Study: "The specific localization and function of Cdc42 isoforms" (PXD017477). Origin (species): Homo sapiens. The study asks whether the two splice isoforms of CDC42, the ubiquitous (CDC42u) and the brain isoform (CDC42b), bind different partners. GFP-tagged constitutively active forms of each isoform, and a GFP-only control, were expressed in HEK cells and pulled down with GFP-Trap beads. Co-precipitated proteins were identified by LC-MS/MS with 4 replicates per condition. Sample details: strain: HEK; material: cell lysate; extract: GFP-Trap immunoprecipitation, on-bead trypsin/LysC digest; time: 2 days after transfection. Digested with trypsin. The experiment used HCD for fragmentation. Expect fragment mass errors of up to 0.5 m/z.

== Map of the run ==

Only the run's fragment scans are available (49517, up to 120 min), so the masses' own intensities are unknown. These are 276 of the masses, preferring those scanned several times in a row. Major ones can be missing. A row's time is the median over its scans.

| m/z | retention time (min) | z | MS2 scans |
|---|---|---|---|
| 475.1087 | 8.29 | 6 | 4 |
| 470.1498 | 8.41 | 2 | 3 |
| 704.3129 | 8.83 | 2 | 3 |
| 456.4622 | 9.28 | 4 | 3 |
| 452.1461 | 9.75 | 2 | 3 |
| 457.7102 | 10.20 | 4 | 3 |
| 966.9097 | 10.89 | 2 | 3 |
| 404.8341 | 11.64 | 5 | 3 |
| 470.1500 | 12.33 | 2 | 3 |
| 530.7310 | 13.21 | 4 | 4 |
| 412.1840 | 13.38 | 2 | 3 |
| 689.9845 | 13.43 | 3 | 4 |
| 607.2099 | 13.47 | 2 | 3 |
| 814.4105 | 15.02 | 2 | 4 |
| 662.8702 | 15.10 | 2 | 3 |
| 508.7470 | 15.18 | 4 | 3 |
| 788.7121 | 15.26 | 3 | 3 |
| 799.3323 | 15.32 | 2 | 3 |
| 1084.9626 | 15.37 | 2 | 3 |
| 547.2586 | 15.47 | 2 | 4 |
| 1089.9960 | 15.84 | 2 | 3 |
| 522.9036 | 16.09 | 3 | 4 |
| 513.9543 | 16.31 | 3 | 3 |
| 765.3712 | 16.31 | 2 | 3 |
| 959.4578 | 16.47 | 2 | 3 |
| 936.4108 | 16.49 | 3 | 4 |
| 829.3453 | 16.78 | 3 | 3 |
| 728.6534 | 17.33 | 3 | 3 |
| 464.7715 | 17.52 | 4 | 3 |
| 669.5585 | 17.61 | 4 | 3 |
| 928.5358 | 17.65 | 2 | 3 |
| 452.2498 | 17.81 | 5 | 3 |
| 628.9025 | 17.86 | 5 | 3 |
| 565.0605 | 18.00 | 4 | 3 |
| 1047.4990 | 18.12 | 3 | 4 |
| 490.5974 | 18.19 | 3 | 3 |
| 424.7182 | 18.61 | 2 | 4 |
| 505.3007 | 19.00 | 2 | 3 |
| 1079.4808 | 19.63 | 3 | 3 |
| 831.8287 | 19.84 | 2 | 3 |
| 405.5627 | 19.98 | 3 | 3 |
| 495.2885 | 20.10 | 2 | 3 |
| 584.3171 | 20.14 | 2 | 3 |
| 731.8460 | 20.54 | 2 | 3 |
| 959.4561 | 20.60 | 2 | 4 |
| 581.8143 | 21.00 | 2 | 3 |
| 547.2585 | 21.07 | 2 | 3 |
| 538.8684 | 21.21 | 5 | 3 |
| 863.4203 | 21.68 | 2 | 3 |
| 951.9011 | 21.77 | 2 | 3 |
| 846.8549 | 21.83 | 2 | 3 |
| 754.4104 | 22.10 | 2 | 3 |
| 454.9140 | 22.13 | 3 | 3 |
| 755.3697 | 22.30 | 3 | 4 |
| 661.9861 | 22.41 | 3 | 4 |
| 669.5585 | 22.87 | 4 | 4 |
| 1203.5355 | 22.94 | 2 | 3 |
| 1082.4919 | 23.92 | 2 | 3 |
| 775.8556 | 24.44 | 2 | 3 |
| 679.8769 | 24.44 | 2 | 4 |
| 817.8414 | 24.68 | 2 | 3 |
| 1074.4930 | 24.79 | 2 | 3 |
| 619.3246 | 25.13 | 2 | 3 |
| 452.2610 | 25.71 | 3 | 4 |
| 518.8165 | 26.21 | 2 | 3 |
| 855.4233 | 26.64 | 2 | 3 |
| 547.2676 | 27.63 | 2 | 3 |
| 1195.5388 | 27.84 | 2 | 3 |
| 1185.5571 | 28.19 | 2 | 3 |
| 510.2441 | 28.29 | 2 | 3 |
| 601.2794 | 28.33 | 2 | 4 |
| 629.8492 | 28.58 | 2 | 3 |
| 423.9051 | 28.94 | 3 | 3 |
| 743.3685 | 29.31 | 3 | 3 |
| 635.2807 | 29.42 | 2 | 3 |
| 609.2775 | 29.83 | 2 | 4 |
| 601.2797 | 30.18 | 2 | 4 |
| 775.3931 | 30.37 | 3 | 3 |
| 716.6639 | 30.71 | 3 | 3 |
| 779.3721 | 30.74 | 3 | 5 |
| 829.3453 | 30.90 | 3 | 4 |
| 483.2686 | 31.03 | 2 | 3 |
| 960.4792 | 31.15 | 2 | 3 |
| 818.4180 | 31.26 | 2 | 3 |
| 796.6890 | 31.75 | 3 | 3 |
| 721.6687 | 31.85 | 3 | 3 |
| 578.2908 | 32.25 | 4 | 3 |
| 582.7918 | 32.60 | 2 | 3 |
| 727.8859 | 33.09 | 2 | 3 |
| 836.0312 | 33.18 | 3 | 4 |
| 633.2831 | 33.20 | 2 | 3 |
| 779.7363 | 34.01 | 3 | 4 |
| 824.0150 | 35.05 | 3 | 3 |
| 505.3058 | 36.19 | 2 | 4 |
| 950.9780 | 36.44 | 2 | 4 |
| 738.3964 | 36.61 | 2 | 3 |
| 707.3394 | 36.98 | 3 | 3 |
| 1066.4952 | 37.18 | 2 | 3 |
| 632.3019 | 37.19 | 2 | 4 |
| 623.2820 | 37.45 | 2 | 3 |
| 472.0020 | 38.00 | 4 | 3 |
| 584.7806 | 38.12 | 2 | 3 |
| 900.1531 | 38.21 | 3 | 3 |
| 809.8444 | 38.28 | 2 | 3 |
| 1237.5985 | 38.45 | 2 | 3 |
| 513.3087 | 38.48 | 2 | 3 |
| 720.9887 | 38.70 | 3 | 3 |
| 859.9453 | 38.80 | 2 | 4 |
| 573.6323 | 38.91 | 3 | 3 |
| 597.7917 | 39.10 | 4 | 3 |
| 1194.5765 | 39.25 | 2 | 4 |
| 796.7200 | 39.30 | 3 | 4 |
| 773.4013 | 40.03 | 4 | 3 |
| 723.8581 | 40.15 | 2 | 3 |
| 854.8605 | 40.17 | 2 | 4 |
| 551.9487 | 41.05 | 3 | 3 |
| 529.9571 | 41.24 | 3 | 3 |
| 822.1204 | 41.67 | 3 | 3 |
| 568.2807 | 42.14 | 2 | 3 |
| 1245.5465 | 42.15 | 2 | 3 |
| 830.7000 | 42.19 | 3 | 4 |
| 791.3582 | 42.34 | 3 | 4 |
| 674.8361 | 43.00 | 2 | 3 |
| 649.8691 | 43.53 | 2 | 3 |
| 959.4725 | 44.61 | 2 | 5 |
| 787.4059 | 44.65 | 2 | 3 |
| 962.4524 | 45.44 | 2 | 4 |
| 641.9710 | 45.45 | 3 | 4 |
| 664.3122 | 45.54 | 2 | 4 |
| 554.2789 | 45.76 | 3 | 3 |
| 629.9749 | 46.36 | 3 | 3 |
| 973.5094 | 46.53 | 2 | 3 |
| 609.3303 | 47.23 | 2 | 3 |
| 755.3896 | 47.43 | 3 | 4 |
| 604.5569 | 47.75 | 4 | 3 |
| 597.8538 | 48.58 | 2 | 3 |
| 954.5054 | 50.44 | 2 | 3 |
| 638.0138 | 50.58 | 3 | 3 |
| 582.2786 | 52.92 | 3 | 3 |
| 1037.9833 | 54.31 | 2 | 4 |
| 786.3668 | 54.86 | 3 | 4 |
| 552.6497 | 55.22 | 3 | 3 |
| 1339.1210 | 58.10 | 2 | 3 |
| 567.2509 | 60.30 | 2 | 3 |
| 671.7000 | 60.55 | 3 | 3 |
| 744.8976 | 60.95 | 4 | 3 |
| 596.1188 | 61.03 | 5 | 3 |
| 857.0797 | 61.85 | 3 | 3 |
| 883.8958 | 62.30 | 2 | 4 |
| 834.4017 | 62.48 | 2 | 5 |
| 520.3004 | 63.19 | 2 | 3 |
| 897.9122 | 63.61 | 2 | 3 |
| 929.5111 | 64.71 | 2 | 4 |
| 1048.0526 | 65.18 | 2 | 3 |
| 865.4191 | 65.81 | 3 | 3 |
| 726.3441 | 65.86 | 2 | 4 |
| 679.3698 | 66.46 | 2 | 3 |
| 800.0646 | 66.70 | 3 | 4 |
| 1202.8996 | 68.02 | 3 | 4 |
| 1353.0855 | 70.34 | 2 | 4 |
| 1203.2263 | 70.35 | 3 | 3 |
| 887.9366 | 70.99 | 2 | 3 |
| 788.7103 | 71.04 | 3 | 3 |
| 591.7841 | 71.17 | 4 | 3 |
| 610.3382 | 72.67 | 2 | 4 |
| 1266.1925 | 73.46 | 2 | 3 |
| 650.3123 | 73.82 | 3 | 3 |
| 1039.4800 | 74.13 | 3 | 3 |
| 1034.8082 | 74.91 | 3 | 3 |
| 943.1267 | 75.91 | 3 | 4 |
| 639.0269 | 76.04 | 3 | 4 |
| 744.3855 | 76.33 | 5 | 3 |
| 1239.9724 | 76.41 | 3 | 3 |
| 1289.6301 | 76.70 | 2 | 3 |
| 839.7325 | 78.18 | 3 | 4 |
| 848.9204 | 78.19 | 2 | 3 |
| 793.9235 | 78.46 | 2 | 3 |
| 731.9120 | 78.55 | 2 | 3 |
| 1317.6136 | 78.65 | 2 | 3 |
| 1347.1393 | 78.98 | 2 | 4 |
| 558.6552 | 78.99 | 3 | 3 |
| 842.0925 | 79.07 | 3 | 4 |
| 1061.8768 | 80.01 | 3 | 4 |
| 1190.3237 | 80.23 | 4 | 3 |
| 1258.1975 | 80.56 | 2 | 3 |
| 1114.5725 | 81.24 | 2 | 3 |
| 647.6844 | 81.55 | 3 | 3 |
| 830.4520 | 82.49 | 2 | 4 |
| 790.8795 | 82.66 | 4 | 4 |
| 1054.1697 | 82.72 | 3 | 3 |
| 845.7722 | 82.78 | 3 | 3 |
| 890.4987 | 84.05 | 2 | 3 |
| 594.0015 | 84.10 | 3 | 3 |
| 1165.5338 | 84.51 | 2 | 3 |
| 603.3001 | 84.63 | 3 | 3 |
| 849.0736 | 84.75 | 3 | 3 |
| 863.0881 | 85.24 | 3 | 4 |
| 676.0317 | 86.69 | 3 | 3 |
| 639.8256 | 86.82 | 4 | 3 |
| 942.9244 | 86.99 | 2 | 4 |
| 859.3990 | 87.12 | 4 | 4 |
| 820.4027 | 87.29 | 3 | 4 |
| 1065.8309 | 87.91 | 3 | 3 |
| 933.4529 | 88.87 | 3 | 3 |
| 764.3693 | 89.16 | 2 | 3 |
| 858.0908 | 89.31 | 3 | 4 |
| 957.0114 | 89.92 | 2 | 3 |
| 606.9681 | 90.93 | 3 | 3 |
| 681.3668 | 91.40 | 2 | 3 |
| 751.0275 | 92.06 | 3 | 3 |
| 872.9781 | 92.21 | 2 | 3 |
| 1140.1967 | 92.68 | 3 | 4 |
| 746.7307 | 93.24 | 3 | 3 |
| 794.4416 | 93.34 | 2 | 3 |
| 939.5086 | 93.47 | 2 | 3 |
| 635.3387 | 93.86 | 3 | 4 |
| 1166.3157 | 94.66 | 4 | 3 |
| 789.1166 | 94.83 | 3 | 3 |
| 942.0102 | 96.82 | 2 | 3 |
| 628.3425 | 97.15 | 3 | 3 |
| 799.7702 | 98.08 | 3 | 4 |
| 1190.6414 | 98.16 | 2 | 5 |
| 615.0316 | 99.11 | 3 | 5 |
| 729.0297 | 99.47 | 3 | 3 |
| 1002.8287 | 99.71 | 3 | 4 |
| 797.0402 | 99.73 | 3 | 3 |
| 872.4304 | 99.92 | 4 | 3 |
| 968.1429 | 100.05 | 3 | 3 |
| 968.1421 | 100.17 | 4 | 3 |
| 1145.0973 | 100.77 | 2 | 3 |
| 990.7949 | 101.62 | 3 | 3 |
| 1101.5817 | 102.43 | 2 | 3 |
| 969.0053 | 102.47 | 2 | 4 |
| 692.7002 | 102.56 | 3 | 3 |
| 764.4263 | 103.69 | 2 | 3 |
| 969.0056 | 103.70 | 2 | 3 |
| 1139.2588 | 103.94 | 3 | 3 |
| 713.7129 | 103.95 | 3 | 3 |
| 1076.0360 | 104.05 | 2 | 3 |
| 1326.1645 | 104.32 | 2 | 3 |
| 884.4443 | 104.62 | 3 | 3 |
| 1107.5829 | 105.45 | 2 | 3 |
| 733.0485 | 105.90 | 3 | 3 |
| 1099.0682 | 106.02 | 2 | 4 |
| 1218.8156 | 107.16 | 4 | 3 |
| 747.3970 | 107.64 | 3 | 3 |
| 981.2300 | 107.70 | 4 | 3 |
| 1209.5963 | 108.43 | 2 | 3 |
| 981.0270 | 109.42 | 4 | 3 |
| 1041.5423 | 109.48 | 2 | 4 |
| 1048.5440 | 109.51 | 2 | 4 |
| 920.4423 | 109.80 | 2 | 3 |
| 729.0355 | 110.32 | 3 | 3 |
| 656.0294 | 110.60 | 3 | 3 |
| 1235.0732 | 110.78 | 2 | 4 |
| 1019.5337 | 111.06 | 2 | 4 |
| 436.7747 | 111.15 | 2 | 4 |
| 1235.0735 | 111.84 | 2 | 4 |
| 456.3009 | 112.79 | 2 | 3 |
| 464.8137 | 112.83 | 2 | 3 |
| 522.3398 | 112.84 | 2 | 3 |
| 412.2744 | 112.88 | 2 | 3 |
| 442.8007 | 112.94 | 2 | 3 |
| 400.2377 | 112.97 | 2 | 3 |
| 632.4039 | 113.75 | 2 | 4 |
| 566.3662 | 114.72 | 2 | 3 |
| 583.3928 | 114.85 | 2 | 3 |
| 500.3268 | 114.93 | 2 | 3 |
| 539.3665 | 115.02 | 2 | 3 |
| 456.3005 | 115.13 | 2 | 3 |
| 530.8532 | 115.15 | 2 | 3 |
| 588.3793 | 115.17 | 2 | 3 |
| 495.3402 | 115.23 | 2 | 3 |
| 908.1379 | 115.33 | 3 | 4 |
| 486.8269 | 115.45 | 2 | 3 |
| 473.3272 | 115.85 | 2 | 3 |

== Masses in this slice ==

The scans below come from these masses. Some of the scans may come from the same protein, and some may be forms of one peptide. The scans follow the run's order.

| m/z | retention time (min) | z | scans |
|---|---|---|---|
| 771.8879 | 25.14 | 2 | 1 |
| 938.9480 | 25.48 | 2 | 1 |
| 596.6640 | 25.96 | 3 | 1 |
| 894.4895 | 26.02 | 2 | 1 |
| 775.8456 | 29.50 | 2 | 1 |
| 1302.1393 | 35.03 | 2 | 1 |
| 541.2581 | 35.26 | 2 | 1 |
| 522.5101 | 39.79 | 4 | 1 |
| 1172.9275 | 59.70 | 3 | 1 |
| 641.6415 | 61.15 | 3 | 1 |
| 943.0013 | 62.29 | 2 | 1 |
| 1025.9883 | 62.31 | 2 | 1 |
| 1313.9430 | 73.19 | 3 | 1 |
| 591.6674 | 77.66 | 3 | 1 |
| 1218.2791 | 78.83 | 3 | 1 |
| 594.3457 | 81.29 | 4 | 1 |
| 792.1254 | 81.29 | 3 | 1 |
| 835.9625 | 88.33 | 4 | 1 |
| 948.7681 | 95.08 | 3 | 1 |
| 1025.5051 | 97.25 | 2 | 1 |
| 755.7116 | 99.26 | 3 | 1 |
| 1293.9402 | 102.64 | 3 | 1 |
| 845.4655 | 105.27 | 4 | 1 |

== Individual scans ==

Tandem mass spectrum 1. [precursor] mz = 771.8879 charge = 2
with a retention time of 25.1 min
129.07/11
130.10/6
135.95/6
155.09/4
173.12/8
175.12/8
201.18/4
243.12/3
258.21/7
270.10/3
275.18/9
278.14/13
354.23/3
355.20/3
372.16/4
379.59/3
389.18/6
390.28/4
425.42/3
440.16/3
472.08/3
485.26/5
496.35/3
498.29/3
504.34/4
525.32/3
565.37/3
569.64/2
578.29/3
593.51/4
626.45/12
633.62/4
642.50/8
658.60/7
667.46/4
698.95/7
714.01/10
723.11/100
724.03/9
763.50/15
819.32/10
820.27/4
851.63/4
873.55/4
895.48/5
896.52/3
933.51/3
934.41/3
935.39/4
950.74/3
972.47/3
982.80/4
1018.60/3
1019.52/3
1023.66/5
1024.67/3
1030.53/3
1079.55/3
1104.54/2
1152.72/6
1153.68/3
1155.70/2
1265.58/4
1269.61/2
Likeliest peptide: none found

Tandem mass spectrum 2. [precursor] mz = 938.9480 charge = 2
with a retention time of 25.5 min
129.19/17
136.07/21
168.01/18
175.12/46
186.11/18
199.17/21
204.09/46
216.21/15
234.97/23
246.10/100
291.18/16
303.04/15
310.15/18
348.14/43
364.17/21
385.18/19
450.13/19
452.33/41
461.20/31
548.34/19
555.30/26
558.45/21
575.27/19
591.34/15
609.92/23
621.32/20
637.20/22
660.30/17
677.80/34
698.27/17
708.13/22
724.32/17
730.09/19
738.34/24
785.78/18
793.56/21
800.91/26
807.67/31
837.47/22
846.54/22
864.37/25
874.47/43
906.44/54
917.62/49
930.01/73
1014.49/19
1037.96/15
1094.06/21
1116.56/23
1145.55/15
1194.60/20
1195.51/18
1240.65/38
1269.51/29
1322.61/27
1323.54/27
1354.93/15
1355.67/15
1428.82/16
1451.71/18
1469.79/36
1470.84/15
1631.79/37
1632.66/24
Likeliest peptide: VARVEQTETPEMMEAR, probability 90%
Fragment matches: 246.10: y2 | 930.01: p-H2O++ | 175.12: y1 | 1240.65: b11 | 1631.79: b14 | 1322.61: y11 | 1323.54: y11 iso1 | 555.30: b5 | 1632.66: b14 iso1 | 637.20: y5 | 1194.60: y10 | 1014.49: b9 | 1195.51: y10 iso1 | 310.15: b3-NH3 | 1451.71: y12

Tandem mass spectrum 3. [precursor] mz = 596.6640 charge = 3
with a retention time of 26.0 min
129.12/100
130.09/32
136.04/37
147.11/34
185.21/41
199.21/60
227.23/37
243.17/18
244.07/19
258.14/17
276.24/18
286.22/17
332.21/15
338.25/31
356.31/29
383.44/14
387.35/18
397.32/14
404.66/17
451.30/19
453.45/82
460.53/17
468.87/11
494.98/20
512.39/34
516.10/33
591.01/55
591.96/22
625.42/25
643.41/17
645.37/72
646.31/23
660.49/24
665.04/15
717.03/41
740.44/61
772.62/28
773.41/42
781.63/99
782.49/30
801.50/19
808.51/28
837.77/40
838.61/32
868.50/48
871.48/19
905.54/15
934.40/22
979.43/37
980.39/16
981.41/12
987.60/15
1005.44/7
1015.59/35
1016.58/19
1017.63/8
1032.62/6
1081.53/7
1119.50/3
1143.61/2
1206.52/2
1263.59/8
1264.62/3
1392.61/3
Likeliest peptide: RILELDQFKGQQGQK, probability 99%
Fragment matches: 129.12: a1 or y1-H2O | 645.37: y6 | 740.44: b6 | 591.01: p-H2O+++ | 868.50: b7 | 773.41: y7 | 1015.59: b8 | 512.39: b4 | 147.11: y1 | 625.42: b5 | 646.31: y6 iso1 | 1016.58: b8 iso1 | 387.35: y7++ | 258.14: y2-NH3 | 665.04: b11++ | 332.21: y3 | 1143.61: b9

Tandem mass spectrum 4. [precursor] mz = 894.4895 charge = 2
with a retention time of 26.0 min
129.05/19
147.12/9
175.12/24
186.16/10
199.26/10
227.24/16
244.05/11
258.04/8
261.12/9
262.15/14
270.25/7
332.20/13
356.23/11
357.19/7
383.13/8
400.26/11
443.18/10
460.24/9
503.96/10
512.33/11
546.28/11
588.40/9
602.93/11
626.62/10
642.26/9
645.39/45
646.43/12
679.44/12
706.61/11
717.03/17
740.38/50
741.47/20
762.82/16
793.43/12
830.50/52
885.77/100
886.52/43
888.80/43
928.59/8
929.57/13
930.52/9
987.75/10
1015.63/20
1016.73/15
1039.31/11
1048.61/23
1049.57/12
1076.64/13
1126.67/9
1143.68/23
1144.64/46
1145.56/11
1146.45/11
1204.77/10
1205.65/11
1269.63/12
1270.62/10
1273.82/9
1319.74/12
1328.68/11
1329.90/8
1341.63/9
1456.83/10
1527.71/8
Same neutral mass as scan 3, at another charge and at about the same time. Recurring here: scan 3's b4, b6, b8, b9, y1, y3 and y6.
Likeliest peptide: RILELDQFKGQQGQK, probability 99%
Fragment matches: 885.77: p-H2O++ | 740.38: b6 | 645.39: y6 | 1143.68: b9 | 1048.61: y9 | 741.47: b6 iso1 | 1015.63: b8 | 129.05: y1-H2O or a1 | 1016.73: b8 iso1 | 332.20: y3 | 1049.57: y9 iso1 | 646.43: y6 iso1 | 1328.68: b11 | 512.33: b4 | 443.18: y4-NH3 | 1456.83: b12 | 1126.67: b9-NH3 | 588.40: y5 | 147.12: y1 | 460.24: y4 | 383.13: b3 | 258.04: y2-NH3 | 270.25: b2

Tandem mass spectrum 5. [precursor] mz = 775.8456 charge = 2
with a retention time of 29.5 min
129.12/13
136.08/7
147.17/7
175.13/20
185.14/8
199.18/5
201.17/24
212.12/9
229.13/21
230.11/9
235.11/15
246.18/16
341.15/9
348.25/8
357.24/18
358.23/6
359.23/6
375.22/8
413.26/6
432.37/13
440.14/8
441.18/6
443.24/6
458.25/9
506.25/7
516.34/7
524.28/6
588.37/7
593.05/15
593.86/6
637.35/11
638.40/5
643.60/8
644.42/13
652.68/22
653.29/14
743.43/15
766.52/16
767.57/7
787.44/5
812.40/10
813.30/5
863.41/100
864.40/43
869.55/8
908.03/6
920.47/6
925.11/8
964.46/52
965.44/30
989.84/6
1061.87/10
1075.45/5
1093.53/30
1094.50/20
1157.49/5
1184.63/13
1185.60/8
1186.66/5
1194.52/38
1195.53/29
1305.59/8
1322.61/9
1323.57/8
Against scan 2, this peptide measures about 326.20 Da lighter. Shared peaks include that scan's y1, y2, y5, y10 and y11. Shifted by that mass: scan 2's b5 to 229.13 (b2 here).
Likeliest peptide: VEQTETPEMMEAR, probability 99%
Fragment matches: 863.41: y7 | 964.46: y8 | 864.40: y7 iso1 | 1194.52: y10 | 965.44: y8 iso1 | 1093.53: y9 | 1195.53: y10 iso1 | 201.17: a2 | 229.13: b2 | 175.13: y1 | 1094.50: y9 iso1 | 357.24: b3 | 246.18: y2 | 432.37: y7++ | 637.35: y5 | 1322.61: y11 | 458.25: b4 | 212.12: b2-NH3 | 440.14: b4-H2O | 375.22: y3 | 1323.57: y11 iso1 | 506.25: y4 | 638.40: y5 iso1 | 1075.45: y9-H2O

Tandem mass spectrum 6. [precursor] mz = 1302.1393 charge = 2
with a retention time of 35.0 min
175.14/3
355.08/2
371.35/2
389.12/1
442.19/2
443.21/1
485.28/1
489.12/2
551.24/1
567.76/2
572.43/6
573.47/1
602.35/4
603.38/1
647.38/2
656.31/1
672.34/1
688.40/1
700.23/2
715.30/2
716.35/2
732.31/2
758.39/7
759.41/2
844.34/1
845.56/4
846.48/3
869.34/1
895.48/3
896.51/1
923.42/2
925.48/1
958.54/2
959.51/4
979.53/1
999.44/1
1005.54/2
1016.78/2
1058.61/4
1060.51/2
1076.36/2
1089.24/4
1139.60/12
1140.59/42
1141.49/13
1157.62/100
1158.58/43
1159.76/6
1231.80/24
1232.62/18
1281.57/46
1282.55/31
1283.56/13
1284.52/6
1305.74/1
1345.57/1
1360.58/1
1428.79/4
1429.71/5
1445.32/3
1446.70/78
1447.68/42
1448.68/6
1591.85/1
Likeliest peptide: KNQCETRTMLLQPAGSLGSYSYR, probability 90%
Fragment matches: 1157.62: y11 | 1446.70: b12 | 1158.58: y11 iso1 | 1447.68: b12 iso1 | 1140.59: y11-NH3 | 1141.49: y11-NH3 iso1 | 1139.60: y11-H2O | 1429.71: b12-NH3 | 1428.79: b12-H2O | 845.56: y7 | 175.14: y1

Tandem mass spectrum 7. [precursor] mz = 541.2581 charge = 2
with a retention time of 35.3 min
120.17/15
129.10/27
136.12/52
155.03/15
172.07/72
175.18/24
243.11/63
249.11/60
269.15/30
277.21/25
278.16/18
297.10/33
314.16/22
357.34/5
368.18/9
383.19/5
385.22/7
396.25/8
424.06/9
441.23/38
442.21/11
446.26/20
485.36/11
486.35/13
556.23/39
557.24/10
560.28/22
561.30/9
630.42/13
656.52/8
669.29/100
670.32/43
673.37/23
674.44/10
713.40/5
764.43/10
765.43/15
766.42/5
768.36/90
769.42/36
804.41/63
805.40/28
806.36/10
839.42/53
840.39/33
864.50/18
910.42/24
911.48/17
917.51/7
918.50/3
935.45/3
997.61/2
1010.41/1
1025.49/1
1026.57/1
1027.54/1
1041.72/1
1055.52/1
Likeliest peptide: GNAAVLDYCR, probability 90%
Fragment matches: 669.29: y5 | 768.36: y6 | 172.07: b2 | 804.41: b8 | 243.11: b3 | 839.42: y7 | 136.12: imm. Y | 670.32: y5 iso1 | 556.23: y4 | 441.23: y3 | 769.42: y6 iso1 | 297.10: b4-NH3 | 840.39: y7 iso1 | 805.40: b8 iso1 | 175.18: y1 | 910.42: y8 | 314.16: b4 | 278.16: y2 | 911.48: y8 iso1 | 155.03: b2-NH3 | 442.21: y3 iso1 | 557.24: y4 iso1 | 396.25: b5-NH3

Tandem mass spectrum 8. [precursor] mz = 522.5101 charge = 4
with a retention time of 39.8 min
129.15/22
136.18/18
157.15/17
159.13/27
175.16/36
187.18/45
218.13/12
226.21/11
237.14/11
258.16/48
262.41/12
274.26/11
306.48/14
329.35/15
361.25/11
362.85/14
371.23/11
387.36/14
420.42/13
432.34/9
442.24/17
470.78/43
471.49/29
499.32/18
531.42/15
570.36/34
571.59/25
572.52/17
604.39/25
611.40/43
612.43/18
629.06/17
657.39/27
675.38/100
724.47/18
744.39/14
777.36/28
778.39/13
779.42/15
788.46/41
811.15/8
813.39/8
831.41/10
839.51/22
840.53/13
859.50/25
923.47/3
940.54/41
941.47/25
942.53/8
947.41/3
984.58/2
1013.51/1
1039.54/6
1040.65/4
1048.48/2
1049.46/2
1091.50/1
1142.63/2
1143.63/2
Likeliest peptide: KPTDGASSSNCVTDISHLVR, probability 90%
Fragment matches: 611.40: y5 | 470.78: y8++ | 940.54: y8 | 175.16: y1 | 570.36: b6 | 657.39: b7 | 941.47: y8 iso1 | 839.51: y7 | 724.47: y6 | 499.32: b5 | 612.43: y5 iso1 | 629.06: y11++ | 157.15: y1-H2O | 442.24: b4 | 329.35: b7++ | 744.39: b8 | 362.85: y6++ | 306.48: y5++ | 387.36: y3 | 420.42: y7++ | 840.53: y7 iso1 | 226.21: b2 | 274.26: y2 | 831.41: b9 | 813.39: b9-H2O | 1039.54: y9 | 1040.65: y9 iso1 | 1048.48: b11 | 1142.63: y10 | 1049.46: b11 iso1

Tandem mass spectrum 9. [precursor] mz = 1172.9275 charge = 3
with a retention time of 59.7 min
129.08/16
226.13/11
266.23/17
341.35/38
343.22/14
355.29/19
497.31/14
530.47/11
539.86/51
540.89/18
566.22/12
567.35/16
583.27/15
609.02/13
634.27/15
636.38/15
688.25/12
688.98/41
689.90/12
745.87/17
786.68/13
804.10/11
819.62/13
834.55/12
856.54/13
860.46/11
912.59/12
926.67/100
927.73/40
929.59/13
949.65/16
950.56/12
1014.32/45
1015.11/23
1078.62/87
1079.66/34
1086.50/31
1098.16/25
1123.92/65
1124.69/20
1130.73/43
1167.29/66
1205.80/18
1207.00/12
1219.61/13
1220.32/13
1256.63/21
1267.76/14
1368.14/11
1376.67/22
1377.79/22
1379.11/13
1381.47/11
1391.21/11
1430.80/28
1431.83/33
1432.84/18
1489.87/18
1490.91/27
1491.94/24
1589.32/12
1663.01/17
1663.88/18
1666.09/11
Likeliest peptide: KPGYHAPVALLNDIPQSTEQYDPFAEHRPPK isolated at M+1, probability 75%; else KPGYHAPVALLNDIPQSTEQ[Deamidated]YDPFAEHRPPK, probability 5%; else anything else, probability 20%
Fragment matches under the best match: 1078.62: y9 | 539.86: y9++ | 1014.32: y17++ | 688.98: b13++ | 341.35: y3 | 1079.66: y9 iso1 | 1431.83: y25++ | 1376.67: b13 | 1489.87: b14 | 266.23: b3-NH3 | 129.08: y1-H2O | 636.38: b6-H2O | 583.27: b5 | 634.27: y5 | 497.31: y4 | 1219.61: b22++ | 566.22: b5-NH3 | 834.55: y7 | 226.13: b2

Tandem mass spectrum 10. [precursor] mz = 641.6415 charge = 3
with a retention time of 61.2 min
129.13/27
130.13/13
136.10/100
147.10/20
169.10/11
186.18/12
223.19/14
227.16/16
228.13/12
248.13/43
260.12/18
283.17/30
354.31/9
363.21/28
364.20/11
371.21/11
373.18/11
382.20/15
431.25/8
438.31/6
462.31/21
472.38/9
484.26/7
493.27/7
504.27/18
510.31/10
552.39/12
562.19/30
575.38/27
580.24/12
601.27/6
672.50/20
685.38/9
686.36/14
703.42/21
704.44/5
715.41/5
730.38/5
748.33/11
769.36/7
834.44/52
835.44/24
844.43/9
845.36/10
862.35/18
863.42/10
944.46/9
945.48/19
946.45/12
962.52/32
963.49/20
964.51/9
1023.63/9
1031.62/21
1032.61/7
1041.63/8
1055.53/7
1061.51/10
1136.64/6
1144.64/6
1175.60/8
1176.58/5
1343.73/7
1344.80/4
Likeliest peptide: GGYGGGMPANVQMQLVDTK, probability 99%
Fragment matches: 136.10: imm. Y | 834.44: y7 | 248.13: y2 | 962.52: y8 | 562.19: b7-H2O | 363.21: y3 | 129.13: y1-H2O | 575.38: y5 | 835.44: y7 iso1 | 462.31: y4 | 703.42: y6 | 147.10: y1 | 672.50: y12++ | 963.49: y8 iso1 | 945.48: y8-NH3 | 260.12: b3-H2O | 862.35: b10 | 686.36: y6-NH3 | 580.24: b7 | 946.45: y8-NH3 iso1 | 748.33: b9 | 845.36: b10-NH3 | 1061.51: y9 | 863.42: b10 iso1 | 685.38: y6-H2O | 472.38: b11-H2O++ | 944.46: y8-H2O | 1175.60: y10 | 431.25: b6-H2O | 1343.73: y12 | 730.38: b9-H2O | 704.44: y6 iso1 | 1176.58: y10 iso1 | 1344.80: y12 iso1

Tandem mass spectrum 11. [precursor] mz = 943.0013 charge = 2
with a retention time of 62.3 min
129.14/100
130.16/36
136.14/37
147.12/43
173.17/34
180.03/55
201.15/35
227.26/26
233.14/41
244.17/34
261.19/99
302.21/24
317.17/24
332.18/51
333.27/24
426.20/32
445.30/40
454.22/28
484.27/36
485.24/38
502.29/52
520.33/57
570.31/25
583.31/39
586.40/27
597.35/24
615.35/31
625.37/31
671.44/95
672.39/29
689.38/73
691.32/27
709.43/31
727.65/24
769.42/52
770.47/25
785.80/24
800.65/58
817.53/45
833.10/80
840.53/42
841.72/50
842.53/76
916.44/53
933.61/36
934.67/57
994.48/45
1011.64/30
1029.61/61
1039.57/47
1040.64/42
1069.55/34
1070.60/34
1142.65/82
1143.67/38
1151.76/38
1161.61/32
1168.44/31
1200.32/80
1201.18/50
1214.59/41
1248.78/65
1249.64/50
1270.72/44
Likeliest peptide: SLDDALKLTEQPELANK, probability 99%
Fragment matches: 129.14: y1-H2O | 261.19: y2 | 671.44: y6 | 1142.65: y10 | 1029.61: y9 | 502.29: b5 | 332.18: y3 | 1270.72: y11 | 147.12: y1 | 1214.59: b11 | 445.30: y4 | 1143.67: y10 iso1 | 484.27: b5-H2O | 201.15: b2 | 173.17: a2 | 615.35: b6 | 1011.64: y9-H2O | 672.39: y6 iso1 | 597.35: b6-H2O | 785.80: y14++

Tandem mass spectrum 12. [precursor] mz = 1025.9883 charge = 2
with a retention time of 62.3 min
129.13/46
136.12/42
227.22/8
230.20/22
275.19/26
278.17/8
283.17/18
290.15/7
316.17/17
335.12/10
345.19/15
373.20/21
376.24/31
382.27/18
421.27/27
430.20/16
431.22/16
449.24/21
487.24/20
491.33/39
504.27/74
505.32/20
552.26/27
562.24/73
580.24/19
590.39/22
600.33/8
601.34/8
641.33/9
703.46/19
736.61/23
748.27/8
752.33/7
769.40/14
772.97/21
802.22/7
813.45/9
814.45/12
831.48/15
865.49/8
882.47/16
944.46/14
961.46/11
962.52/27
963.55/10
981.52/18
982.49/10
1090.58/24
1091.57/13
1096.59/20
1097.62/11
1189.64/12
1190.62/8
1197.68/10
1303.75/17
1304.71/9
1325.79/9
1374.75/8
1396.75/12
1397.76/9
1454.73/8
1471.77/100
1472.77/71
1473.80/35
Relative to scan 10, this peptide measures about 128.06 Da heavier. Recurring here: scan 10's b7 and b9. Moved by the same mass: that scan's y1 to 275.19 (y3 here), y2 to 376.24 (y4 here), y3 to 491.33 (y5 here), y4 to 590.39 (y6 here), y5 to 703.46 (y7 here).
Likeliest peptide: GGYGGGMPANVQMQLVDTKAG, probability 99%
Fragment matches: 1471.77: y14 | 562.24: b7-H2O | 1472.77: y14 iso1 | 129.13: y2-H2O | 136.12: imm. Y | 491.33: y5 | 376.24: y4 | 421.27: a6 | 962.52: y9 | 552.26: a7 | 275.19: y3 | 1090.58: y10 | 736.61: y14++ | 590.39: y6 | 449.24: b6 | 703.46: y7 | 580.24: b7 | 1303.75: y12 | 431.22: b6-H2O | 831.48: y8 | 1091.57: y10 iso1 | 1189.64: y11 | 814.45: y8-NH3 | 961.46: b11 | 963.55: y9 iso1 | 335.12: b4 | 1304.71: y12 iso1 | 813.45: y8-H2O | 278.17: b3 | 1454.73: y14-NH3 | 1374.75: y13 | 748.27: b9 | 1190.62: y11 iso1 | 802.22: y15++

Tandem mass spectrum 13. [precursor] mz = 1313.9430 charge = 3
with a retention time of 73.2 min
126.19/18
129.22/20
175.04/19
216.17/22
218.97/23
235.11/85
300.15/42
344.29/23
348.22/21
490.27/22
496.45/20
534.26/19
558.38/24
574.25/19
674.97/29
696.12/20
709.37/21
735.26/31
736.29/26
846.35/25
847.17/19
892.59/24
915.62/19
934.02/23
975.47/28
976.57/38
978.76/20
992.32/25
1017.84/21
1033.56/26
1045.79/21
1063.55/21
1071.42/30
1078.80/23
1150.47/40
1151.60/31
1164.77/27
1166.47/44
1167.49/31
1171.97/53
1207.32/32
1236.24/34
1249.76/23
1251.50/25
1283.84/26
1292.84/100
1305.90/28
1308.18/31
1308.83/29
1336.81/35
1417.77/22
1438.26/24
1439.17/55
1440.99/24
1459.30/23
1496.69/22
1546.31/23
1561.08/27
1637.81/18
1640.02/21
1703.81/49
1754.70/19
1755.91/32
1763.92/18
Likeliest peptide: SM[Oxidation]IGEPTNFVHTAHVGSGDLFSGMNSVSSIQNQMQSK isolated at M+1, probability 65%; else SM[Oxidation]IGEPTNFVHTAHVGSGDLFSGMN[Deamidated]SVSSIQNQMQSK, probability 20%; else anything else, probability 15%
The 1 Da shift has two readings: isotope or deamidation.
Fragment matches under the best match: 235.11: b2 | 1150.47: y10 | 976.57: y8 | 1336.81: y12 | 1236.24: b35+++ or b24-H2O++ | 735.26: y6 | 975.47: b9-H2O | 846.35: b8 | 344.29: y3-H2O | 1249.76: y11 | 216.17: y2-H2O | 348.22: b3 | 1063.55: y9 | 129.22: y1-H2O | 534.26: b5 | 1637.81: b15 | 1763.92: b17-H2O

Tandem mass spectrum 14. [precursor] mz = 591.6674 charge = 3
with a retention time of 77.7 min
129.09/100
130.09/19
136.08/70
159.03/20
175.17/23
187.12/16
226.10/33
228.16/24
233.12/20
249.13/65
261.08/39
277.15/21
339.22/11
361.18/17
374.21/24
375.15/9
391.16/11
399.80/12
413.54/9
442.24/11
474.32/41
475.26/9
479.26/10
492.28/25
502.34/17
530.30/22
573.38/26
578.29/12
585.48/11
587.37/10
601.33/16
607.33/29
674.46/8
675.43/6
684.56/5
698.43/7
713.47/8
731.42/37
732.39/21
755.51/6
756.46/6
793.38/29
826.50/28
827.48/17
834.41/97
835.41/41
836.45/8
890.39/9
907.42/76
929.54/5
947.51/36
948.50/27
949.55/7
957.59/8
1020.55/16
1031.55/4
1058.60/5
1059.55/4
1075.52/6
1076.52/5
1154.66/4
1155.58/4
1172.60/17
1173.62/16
Likeliest peptide: VKPYLPQICGTVLWR, probability 90%
Fragment matches: 834.41: y7 | 136.08: imm. Y | 474.32: y3 | 835.41: y7 iso1 | 731.42: y6 | 947.51: y8 | 826.50: b7 | 948.50: y8 iso1 | 573.38: y4 | 228.16: b2 | 175.17: y1 | 732.39: y6 iso1 | 159.03: imm. W | 827.48: b7 iso1 | 361.18: y2 | 1172.60: y10 | 475.26: y3 iso1 | 713.47: y6-H2O | 674.46: y5 | 698.43: b6 | 1075.52: y9 | 1058.60: y9-NH3 | 1076.52: y9 iso1 | 929.54: y8-H2O | 1155.58: y10-NH3 | 1059.55: y9-NH3 iso1 | 1154.66: y10-H2O

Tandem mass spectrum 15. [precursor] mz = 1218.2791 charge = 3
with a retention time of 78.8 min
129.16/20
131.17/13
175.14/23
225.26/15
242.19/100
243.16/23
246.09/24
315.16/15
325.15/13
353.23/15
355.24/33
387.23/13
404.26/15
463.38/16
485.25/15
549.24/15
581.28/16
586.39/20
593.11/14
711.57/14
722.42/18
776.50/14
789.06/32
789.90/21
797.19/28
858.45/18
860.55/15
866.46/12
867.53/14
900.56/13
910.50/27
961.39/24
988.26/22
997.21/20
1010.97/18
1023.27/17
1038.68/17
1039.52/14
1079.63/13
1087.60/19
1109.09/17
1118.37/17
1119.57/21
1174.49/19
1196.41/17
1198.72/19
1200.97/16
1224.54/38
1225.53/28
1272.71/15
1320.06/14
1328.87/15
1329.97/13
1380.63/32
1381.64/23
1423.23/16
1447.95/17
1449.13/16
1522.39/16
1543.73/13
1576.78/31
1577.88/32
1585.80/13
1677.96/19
Likeliest peptide: IQLQQQQQQSCQHLGLLTPVGVGEQLSEGDYAR isolated at M+1, probability 90%
Fragment matches: 242.19: b2 | 1224.54: y11 | 355.24: b3 | 789.06: y15++ | 1380.63: y13 | 1577.88: y15 iso1 | 1576.78: y15 | 1225.53: y11 iso1 | 910.50: y8 | 246.09: y2 | 175.14: y1 | 1381.64: y13 iso1 | 988.26: b17++ | 1677.96: y16 | 722.42: b6-NH3 | 1038.68: b18++ | 581.28: y5 | 867.53: b7

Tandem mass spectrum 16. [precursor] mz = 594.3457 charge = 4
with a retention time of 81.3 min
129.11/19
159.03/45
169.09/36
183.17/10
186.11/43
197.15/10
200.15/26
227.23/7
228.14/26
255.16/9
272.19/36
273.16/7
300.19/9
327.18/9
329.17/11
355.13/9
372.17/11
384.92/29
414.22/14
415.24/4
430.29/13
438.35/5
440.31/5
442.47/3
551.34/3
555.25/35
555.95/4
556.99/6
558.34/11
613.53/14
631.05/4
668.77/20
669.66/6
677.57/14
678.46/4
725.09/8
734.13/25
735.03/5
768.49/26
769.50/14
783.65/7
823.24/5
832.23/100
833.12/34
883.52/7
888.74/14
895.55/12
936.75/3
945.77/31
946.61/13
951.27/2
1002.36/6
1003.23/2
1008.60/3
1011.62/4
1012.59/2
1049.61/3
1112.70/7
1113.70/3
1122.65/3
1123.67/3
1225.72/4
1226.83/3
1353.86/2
Likeliest peptide: GQWINLPVLQLTKDPLKTPGR, probability 98%
Fragment matches: 832.23: y15++ | 159.03: imm. W | 186.11: b2 | 169.09: b2-NH3 | 555.25: y15+++ | 945.77: y17++ | 384.92: y7++ | 768.49: y7 | 734.13: y13++ | 613.53: y11++ | 888.74: y16++ | 769.50: y7 iso1 | 677.57: y12++ | 430.29: y4 | 329.17: y3 | 558.34: y5 | 372.17: b3 | 300.19: b5++ | 355.13: b3-NH3 | 1112.70: y10 | 783.65: y14++ | 883.52: y8 | 556.99: y10++ | 1002.36: y18++ | 1011.62: y9 | 1225.72: y11 | 1113.70: y10 iso1 | 1226.83: y11 iso1 | 442.47: y8++ | 936.75: y17-H2O++ | 1353.86: y12 | 1012.59: y9 iso1

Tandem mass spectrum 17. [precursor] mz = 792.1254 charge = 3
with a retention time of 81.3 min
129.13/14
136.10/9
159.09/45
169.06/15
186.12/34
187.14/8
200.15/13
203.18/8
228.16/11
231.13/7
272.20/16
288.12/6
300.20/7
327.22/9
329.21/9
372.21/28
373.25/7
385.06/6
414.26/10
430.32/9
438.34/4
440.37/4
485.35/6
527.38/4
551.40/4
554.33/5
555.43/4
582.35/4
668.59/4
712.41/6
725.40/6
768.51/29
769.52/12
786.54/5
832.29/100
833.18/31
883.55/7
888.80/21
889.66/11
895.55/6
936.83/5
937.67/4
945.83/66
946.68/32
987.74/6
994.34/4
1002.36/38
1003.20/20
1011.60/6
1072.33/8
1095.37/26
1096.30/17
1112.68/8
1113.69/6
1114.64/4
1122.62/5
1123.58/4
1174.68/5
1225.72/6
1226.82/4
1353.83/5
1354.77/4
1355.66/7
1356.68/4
The same neutral mass as scan 16, at another charge and at about the same time. Recurring here: that scan's y9, y10, y11, y12, y15++, y16++, y17++ and y18++.
Likeliest peptide: GQWINLPVLQLTKDPLKTPGR, probability 99%
Fragment matches: 832.29: y15++ | 945.83: y17++ | 159.09: imm. W | 1002.36: y18++ | 186.12: b2 | 768.51: y7 | 372.21: b3 | 1095.37: y19++ | 888.80: y16++ | 169.06: b2-NH3 | 769.52: y7 iso1 | 430.32: y4 | 329.21: y3 | 1112.68: y10 | 1072.33: b19++ | 373.25: b3 iso1 | 883.55: y8 | 1113.69: y10 iso1 | 1225.72: y11 | 712.41: b6 | 485.35: b4 | 1011.60: y9 | 1353.83: y12 | 1226.82: y11 iso1 | 582.35: b5-NH3 | 1354.77: y12 iso1

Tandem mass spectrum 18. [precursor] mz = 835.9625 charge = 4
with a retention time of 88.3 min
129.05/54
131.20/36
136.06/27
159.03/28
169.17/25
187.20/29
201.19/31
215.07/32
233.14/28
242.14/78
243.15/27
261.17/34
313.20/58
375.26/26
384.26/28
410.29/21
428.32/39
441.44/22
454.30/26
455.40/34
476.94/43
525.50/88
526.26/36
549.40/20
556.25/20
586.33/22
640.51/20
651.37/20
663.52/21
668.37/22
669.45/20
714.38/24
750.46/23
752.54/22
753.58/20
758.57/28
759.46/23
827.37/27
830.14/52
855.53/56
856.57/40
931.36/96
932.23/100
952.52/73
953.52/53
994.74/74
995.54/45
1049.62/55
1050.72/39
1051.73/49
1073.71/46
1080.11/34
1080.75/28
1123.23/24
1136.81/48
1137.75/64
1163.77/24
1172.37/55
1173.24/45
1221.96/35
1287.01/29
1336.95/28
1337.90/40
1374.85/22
Likeliest peptide: LQAAATLTEVANGIESLGVKPDLPPPPSKAPMK, probability 99%
Fragment matches: 525.50: y10++ | 242.14: b2 | 994.74: y19++ | 952.52: y9 | 1137.75: b23-H2O++ | 313.20: b3 | 855.53: y8 | 1172.37: y23++ | 1049.62: y10 | 129.05: y1-H2O | 953.52: y9 iso1 | 830.14: y16++ | 1136.81: y22++ | 476.94: y9++ | 1050.72: y10 iso1 | 428.32: y8++ or y4-H2O | 1221.96: y24++ | 455.40: b5 | 758.57: y7 | 384.26: b4 | 1336.95: y26++ | 375.26: y3 | 1374.85: y13 | 663.52: y19+++ | 651.37: b7-H2O | 556.25: b6

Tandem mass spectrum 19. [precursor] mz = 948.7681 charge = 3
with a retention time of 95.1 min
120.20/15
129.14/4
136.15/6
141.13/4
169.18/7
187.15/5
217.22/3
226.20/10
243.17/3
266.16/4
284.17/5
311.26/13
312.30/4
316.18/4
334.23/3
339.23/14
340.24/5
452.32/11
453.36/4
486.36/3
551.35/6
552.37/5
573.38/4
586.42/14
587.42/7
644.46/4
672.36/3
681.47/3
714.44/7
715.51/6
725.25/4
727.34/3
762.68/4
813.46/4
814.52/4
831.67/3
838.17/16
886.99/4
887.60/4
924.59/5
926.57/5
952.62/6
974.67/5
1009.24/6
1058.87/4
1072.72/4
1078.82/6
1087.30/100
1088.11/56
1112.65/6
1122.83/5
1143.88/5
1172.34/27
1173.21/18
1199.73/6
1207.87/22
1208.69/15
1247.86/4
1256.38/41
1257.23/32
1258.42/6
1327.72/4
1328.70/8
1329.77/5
Likeliest peptide: unknown

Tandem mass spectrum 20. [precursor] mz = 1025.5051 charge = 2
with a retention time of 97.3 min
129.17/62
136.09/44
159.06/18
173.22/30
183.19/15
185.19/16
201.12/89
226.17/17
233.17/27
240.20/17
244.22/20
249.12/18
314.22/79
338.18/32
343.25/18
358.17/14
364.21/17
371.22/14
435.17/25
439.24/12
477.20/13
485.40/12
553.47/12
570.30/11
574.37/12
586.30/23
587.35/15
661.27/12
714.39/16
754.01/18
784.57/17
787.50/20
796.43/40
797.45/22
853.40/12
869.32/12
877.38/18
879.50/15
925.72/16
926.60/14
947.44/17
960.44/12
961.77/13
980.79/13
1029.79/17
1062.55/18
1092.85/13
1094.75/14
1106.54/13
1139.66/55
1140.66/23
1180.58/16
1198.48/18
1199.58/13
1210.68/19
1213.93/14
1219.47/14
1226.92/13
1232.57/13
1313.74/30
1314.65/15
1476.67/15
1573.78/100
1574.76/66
Likeliest peptide: TVLYPYCAPYALELDYR, probability 90%
Fragment matches: 1573.78: y13 | 201.12: b2 | 314.22: b3 | 1574.76: y13 iso1 | 1139.66: y9 | 136.09: imm. Y | 338.18: y2 | 1313.74: y11 | 173.22: a2 | 435.17: y3-H2O | 1140.66: y9 iso1 | 787.50: y13++ | 1210.68: y10 | 925.72: y15++ | 1476.67: y12 | 879.50: y7 | 183.19: b2-H2O | 1314.65: y11 iso1 | 477.20: b4 | 574.37: b5 | 570.30: y9++

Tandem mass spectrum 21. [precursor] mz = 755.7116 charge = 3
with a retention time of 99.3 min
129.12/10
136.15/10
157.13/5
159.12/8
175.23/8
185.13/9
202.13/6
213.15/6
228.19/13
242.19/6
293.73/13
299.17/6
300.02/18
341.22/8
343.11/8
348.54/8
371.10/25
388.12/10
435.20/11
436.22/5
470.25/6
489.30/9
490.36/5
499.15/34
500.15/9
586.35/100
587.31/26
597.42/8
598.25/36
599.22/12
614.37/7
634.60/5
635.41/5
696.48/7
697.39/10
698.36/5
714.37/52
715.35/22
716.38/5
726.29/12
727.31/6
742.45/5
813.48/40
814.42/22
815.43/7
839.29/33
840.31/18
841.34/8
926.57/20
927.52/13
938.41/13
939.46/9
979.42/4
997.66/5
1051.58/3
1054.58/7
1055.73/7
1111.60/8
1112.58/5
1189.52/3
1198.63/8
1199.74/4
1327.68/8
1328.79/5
Likeliest peptide: no reliable match

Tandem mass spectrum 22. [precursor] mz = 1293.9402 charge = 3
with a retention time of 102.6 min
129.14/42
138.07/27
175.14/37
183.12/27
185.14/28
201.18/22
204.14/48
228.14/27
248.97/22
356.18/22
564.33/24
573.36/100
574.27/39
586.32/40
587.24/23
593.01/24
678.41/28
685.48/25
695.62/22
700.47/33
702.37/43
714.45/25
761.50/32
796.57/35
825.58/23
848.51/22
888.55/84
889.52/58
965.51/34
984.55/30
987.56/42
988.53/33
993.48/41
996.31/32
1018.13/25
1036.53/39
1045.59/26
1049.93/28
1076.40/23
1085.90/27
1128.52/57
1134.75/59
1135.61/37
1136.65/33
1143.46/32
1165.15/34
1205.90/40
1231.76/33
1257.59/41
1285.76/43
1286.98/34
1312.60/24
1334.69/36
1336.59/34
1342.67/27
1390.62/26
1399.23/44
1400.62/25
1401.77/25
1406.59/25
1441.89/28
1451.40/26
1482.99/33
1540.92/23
Likeliest peptide: ARHAQGGTWYGVDINNEDIADNFEAFVWEPAMVR isolated at M+1, probability 40%; else ARHAQGGTWYGVDINN[Deamidated]EDIADNFEAFVWEPAMVR, probability 30%; else ARHAQGGTWYGVDIN[Deamidated]NEDIADNFEAFVWEPAMVR, probability 25%
The 1 Da shift has two readings: isotope or deamidation.
Fragment matches under the best match: 573.36: y5 | 888.55: y7 | 1134.75: y9 | 889.52: y7 iso1 | 1128.52: b10 | 702.37: y6 | 987.56: y8 | 574.27: y5 iso1 | 1135.61: y9 iso1 | 175.14: y1 | 1334.69: y11 | 965.51: b9 | 988.53: y8 iso1 | 1049.93: b19++ | 678.41: b7 | 228.14: b2 | 183.12: b3++ | 564.33: b5

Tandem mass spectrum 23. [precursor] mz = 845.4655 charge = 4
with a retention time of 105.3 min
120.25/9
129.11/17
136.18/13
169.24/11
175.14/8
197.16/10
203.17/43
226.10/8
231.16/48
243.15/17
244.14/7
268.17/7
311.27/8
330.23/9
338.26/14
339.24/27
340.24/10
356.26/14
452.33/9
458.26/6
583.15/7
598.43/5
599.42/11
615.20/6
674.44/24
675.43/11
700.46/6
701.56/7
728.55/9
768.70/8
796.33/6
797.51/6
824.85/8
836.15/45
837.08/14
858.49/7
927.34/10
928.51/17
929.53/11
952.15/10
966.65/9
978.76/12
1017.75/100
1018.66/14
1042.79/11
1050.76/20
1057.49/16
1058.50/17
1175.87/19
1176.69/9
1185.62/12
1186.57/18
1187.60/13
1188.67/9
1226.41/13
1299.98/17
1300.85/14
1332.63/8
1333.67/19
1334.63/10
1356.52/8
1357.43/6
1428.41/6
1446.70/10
Likeliest peptide: MVVPVAALFTPLKERPDLPPIQYEPVLCSR, probability 90%
Fragment matches: 231.16: b2 | 203.17: a2 | 674.44: y6 | 1175.87: y20++ | 1299.98: y22++ | 928.51: b9 | 136.18: imm. Y | 1226.41: y21++ | 929.53: b9 iso1 | 675.43: y6 iso1 | 952.15: y25+++ | 330.23: b3 | 120.25: imm. F | 966.65: y8 | 1356.52: y23++ | 175.14: y1 | 701.56: y12++

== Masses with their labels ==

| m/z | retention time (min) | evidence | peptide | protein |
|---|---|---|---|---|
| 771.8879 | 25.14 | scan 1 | not assigned | - |
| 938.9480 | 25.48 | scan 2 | VARVEQTETPEMMEAR | MSH6 |
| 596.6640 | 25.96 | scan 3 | RILELDQFKGQQGQK | XRCC6 |
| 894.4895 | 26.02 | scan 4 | RILELDQFKGQQGQK | XRCC6 |
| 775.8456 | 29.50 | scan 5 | VEQTETPEMMEAR | MSH6 |
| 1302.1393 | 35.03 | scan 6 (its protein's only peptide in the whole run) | KNQCETRTMLLQPAGSLGSYSYR | PTGDS (rests on one peptide) |
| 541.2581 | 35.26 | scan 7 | GNAAVLDYCR | EMC6 |
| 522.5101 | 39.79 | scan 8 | KPTDGASSSNCVTDISHLVR | NASP |
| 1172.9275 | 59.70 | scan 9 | KPGYHAPVALLNDIPQSTEQYDPFAEHRPPK isolated at M+1 (uncertain) | SF3B1, if the peptide is right |
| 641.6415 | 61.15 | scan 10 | GGYGGGMPANVQMQLVDTK | CDC42SE2 |
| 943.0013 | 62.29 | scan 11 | SLDDALKLTEQPELANK | DHFR |
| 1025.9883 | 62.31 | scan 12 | GGYGGGMPANVQMQLVDTKAG | CDC42SE2 |
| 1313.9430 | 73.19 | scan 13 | SM[Oxidation]IGEPTNFVHTAHVGSGDLFSGMNSVSSIQNQMQSK isolated at M+1 (uncertain) | CDC42SE2 |
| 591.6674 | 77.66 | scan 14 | VKPYLPQICGTVLWR | SF3B1 |
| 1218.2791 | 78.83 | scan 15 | IQLQQQQQQSCQHLGLLTPVGVGEQLSEGDYAR isolated at M+1 | ANKRD17 |
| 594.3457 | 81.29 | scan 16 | GQWINLPVLQLTKDPLKTPGR | AAAS |
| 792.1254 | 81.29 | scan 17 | GQWINLPVLQLTKDPLKTPGR | AAAS |
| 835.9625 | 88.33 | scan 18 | LQAAATLTEVANGIESLGVKPDLPPPPSKAPMK | HCFC1 |
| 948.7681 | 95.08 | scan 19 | not assigned | - |
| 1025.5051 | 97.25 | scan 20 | TVLYPYCAPYALELDYR | PDE12 |
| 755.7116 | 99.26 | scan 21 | not assigned | - |
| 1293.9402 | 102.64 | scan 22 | ARHAQGGTWYGVDINNEDIADNFEAFVWEPAMVR isolated at M+1 (uncertain) | CCT7 |
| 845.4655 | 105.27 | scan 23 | MVVPVAALFTPLKERPDLPPIQYEPVLCSR | SEC23A |

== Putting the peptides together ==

- Scans 2 and 5: 2 peptides of DNA mismatch repair protein Msh6 (MSH6, P52701). These scans cover residues 480-495 of its 1360 residues.
- Scans 10, 12 and 13: 3 peptides of CDC42 small effector protein 2 (CDC42SE2, Q9NRR3). These scans cover residues 27-84 of its 84 residues.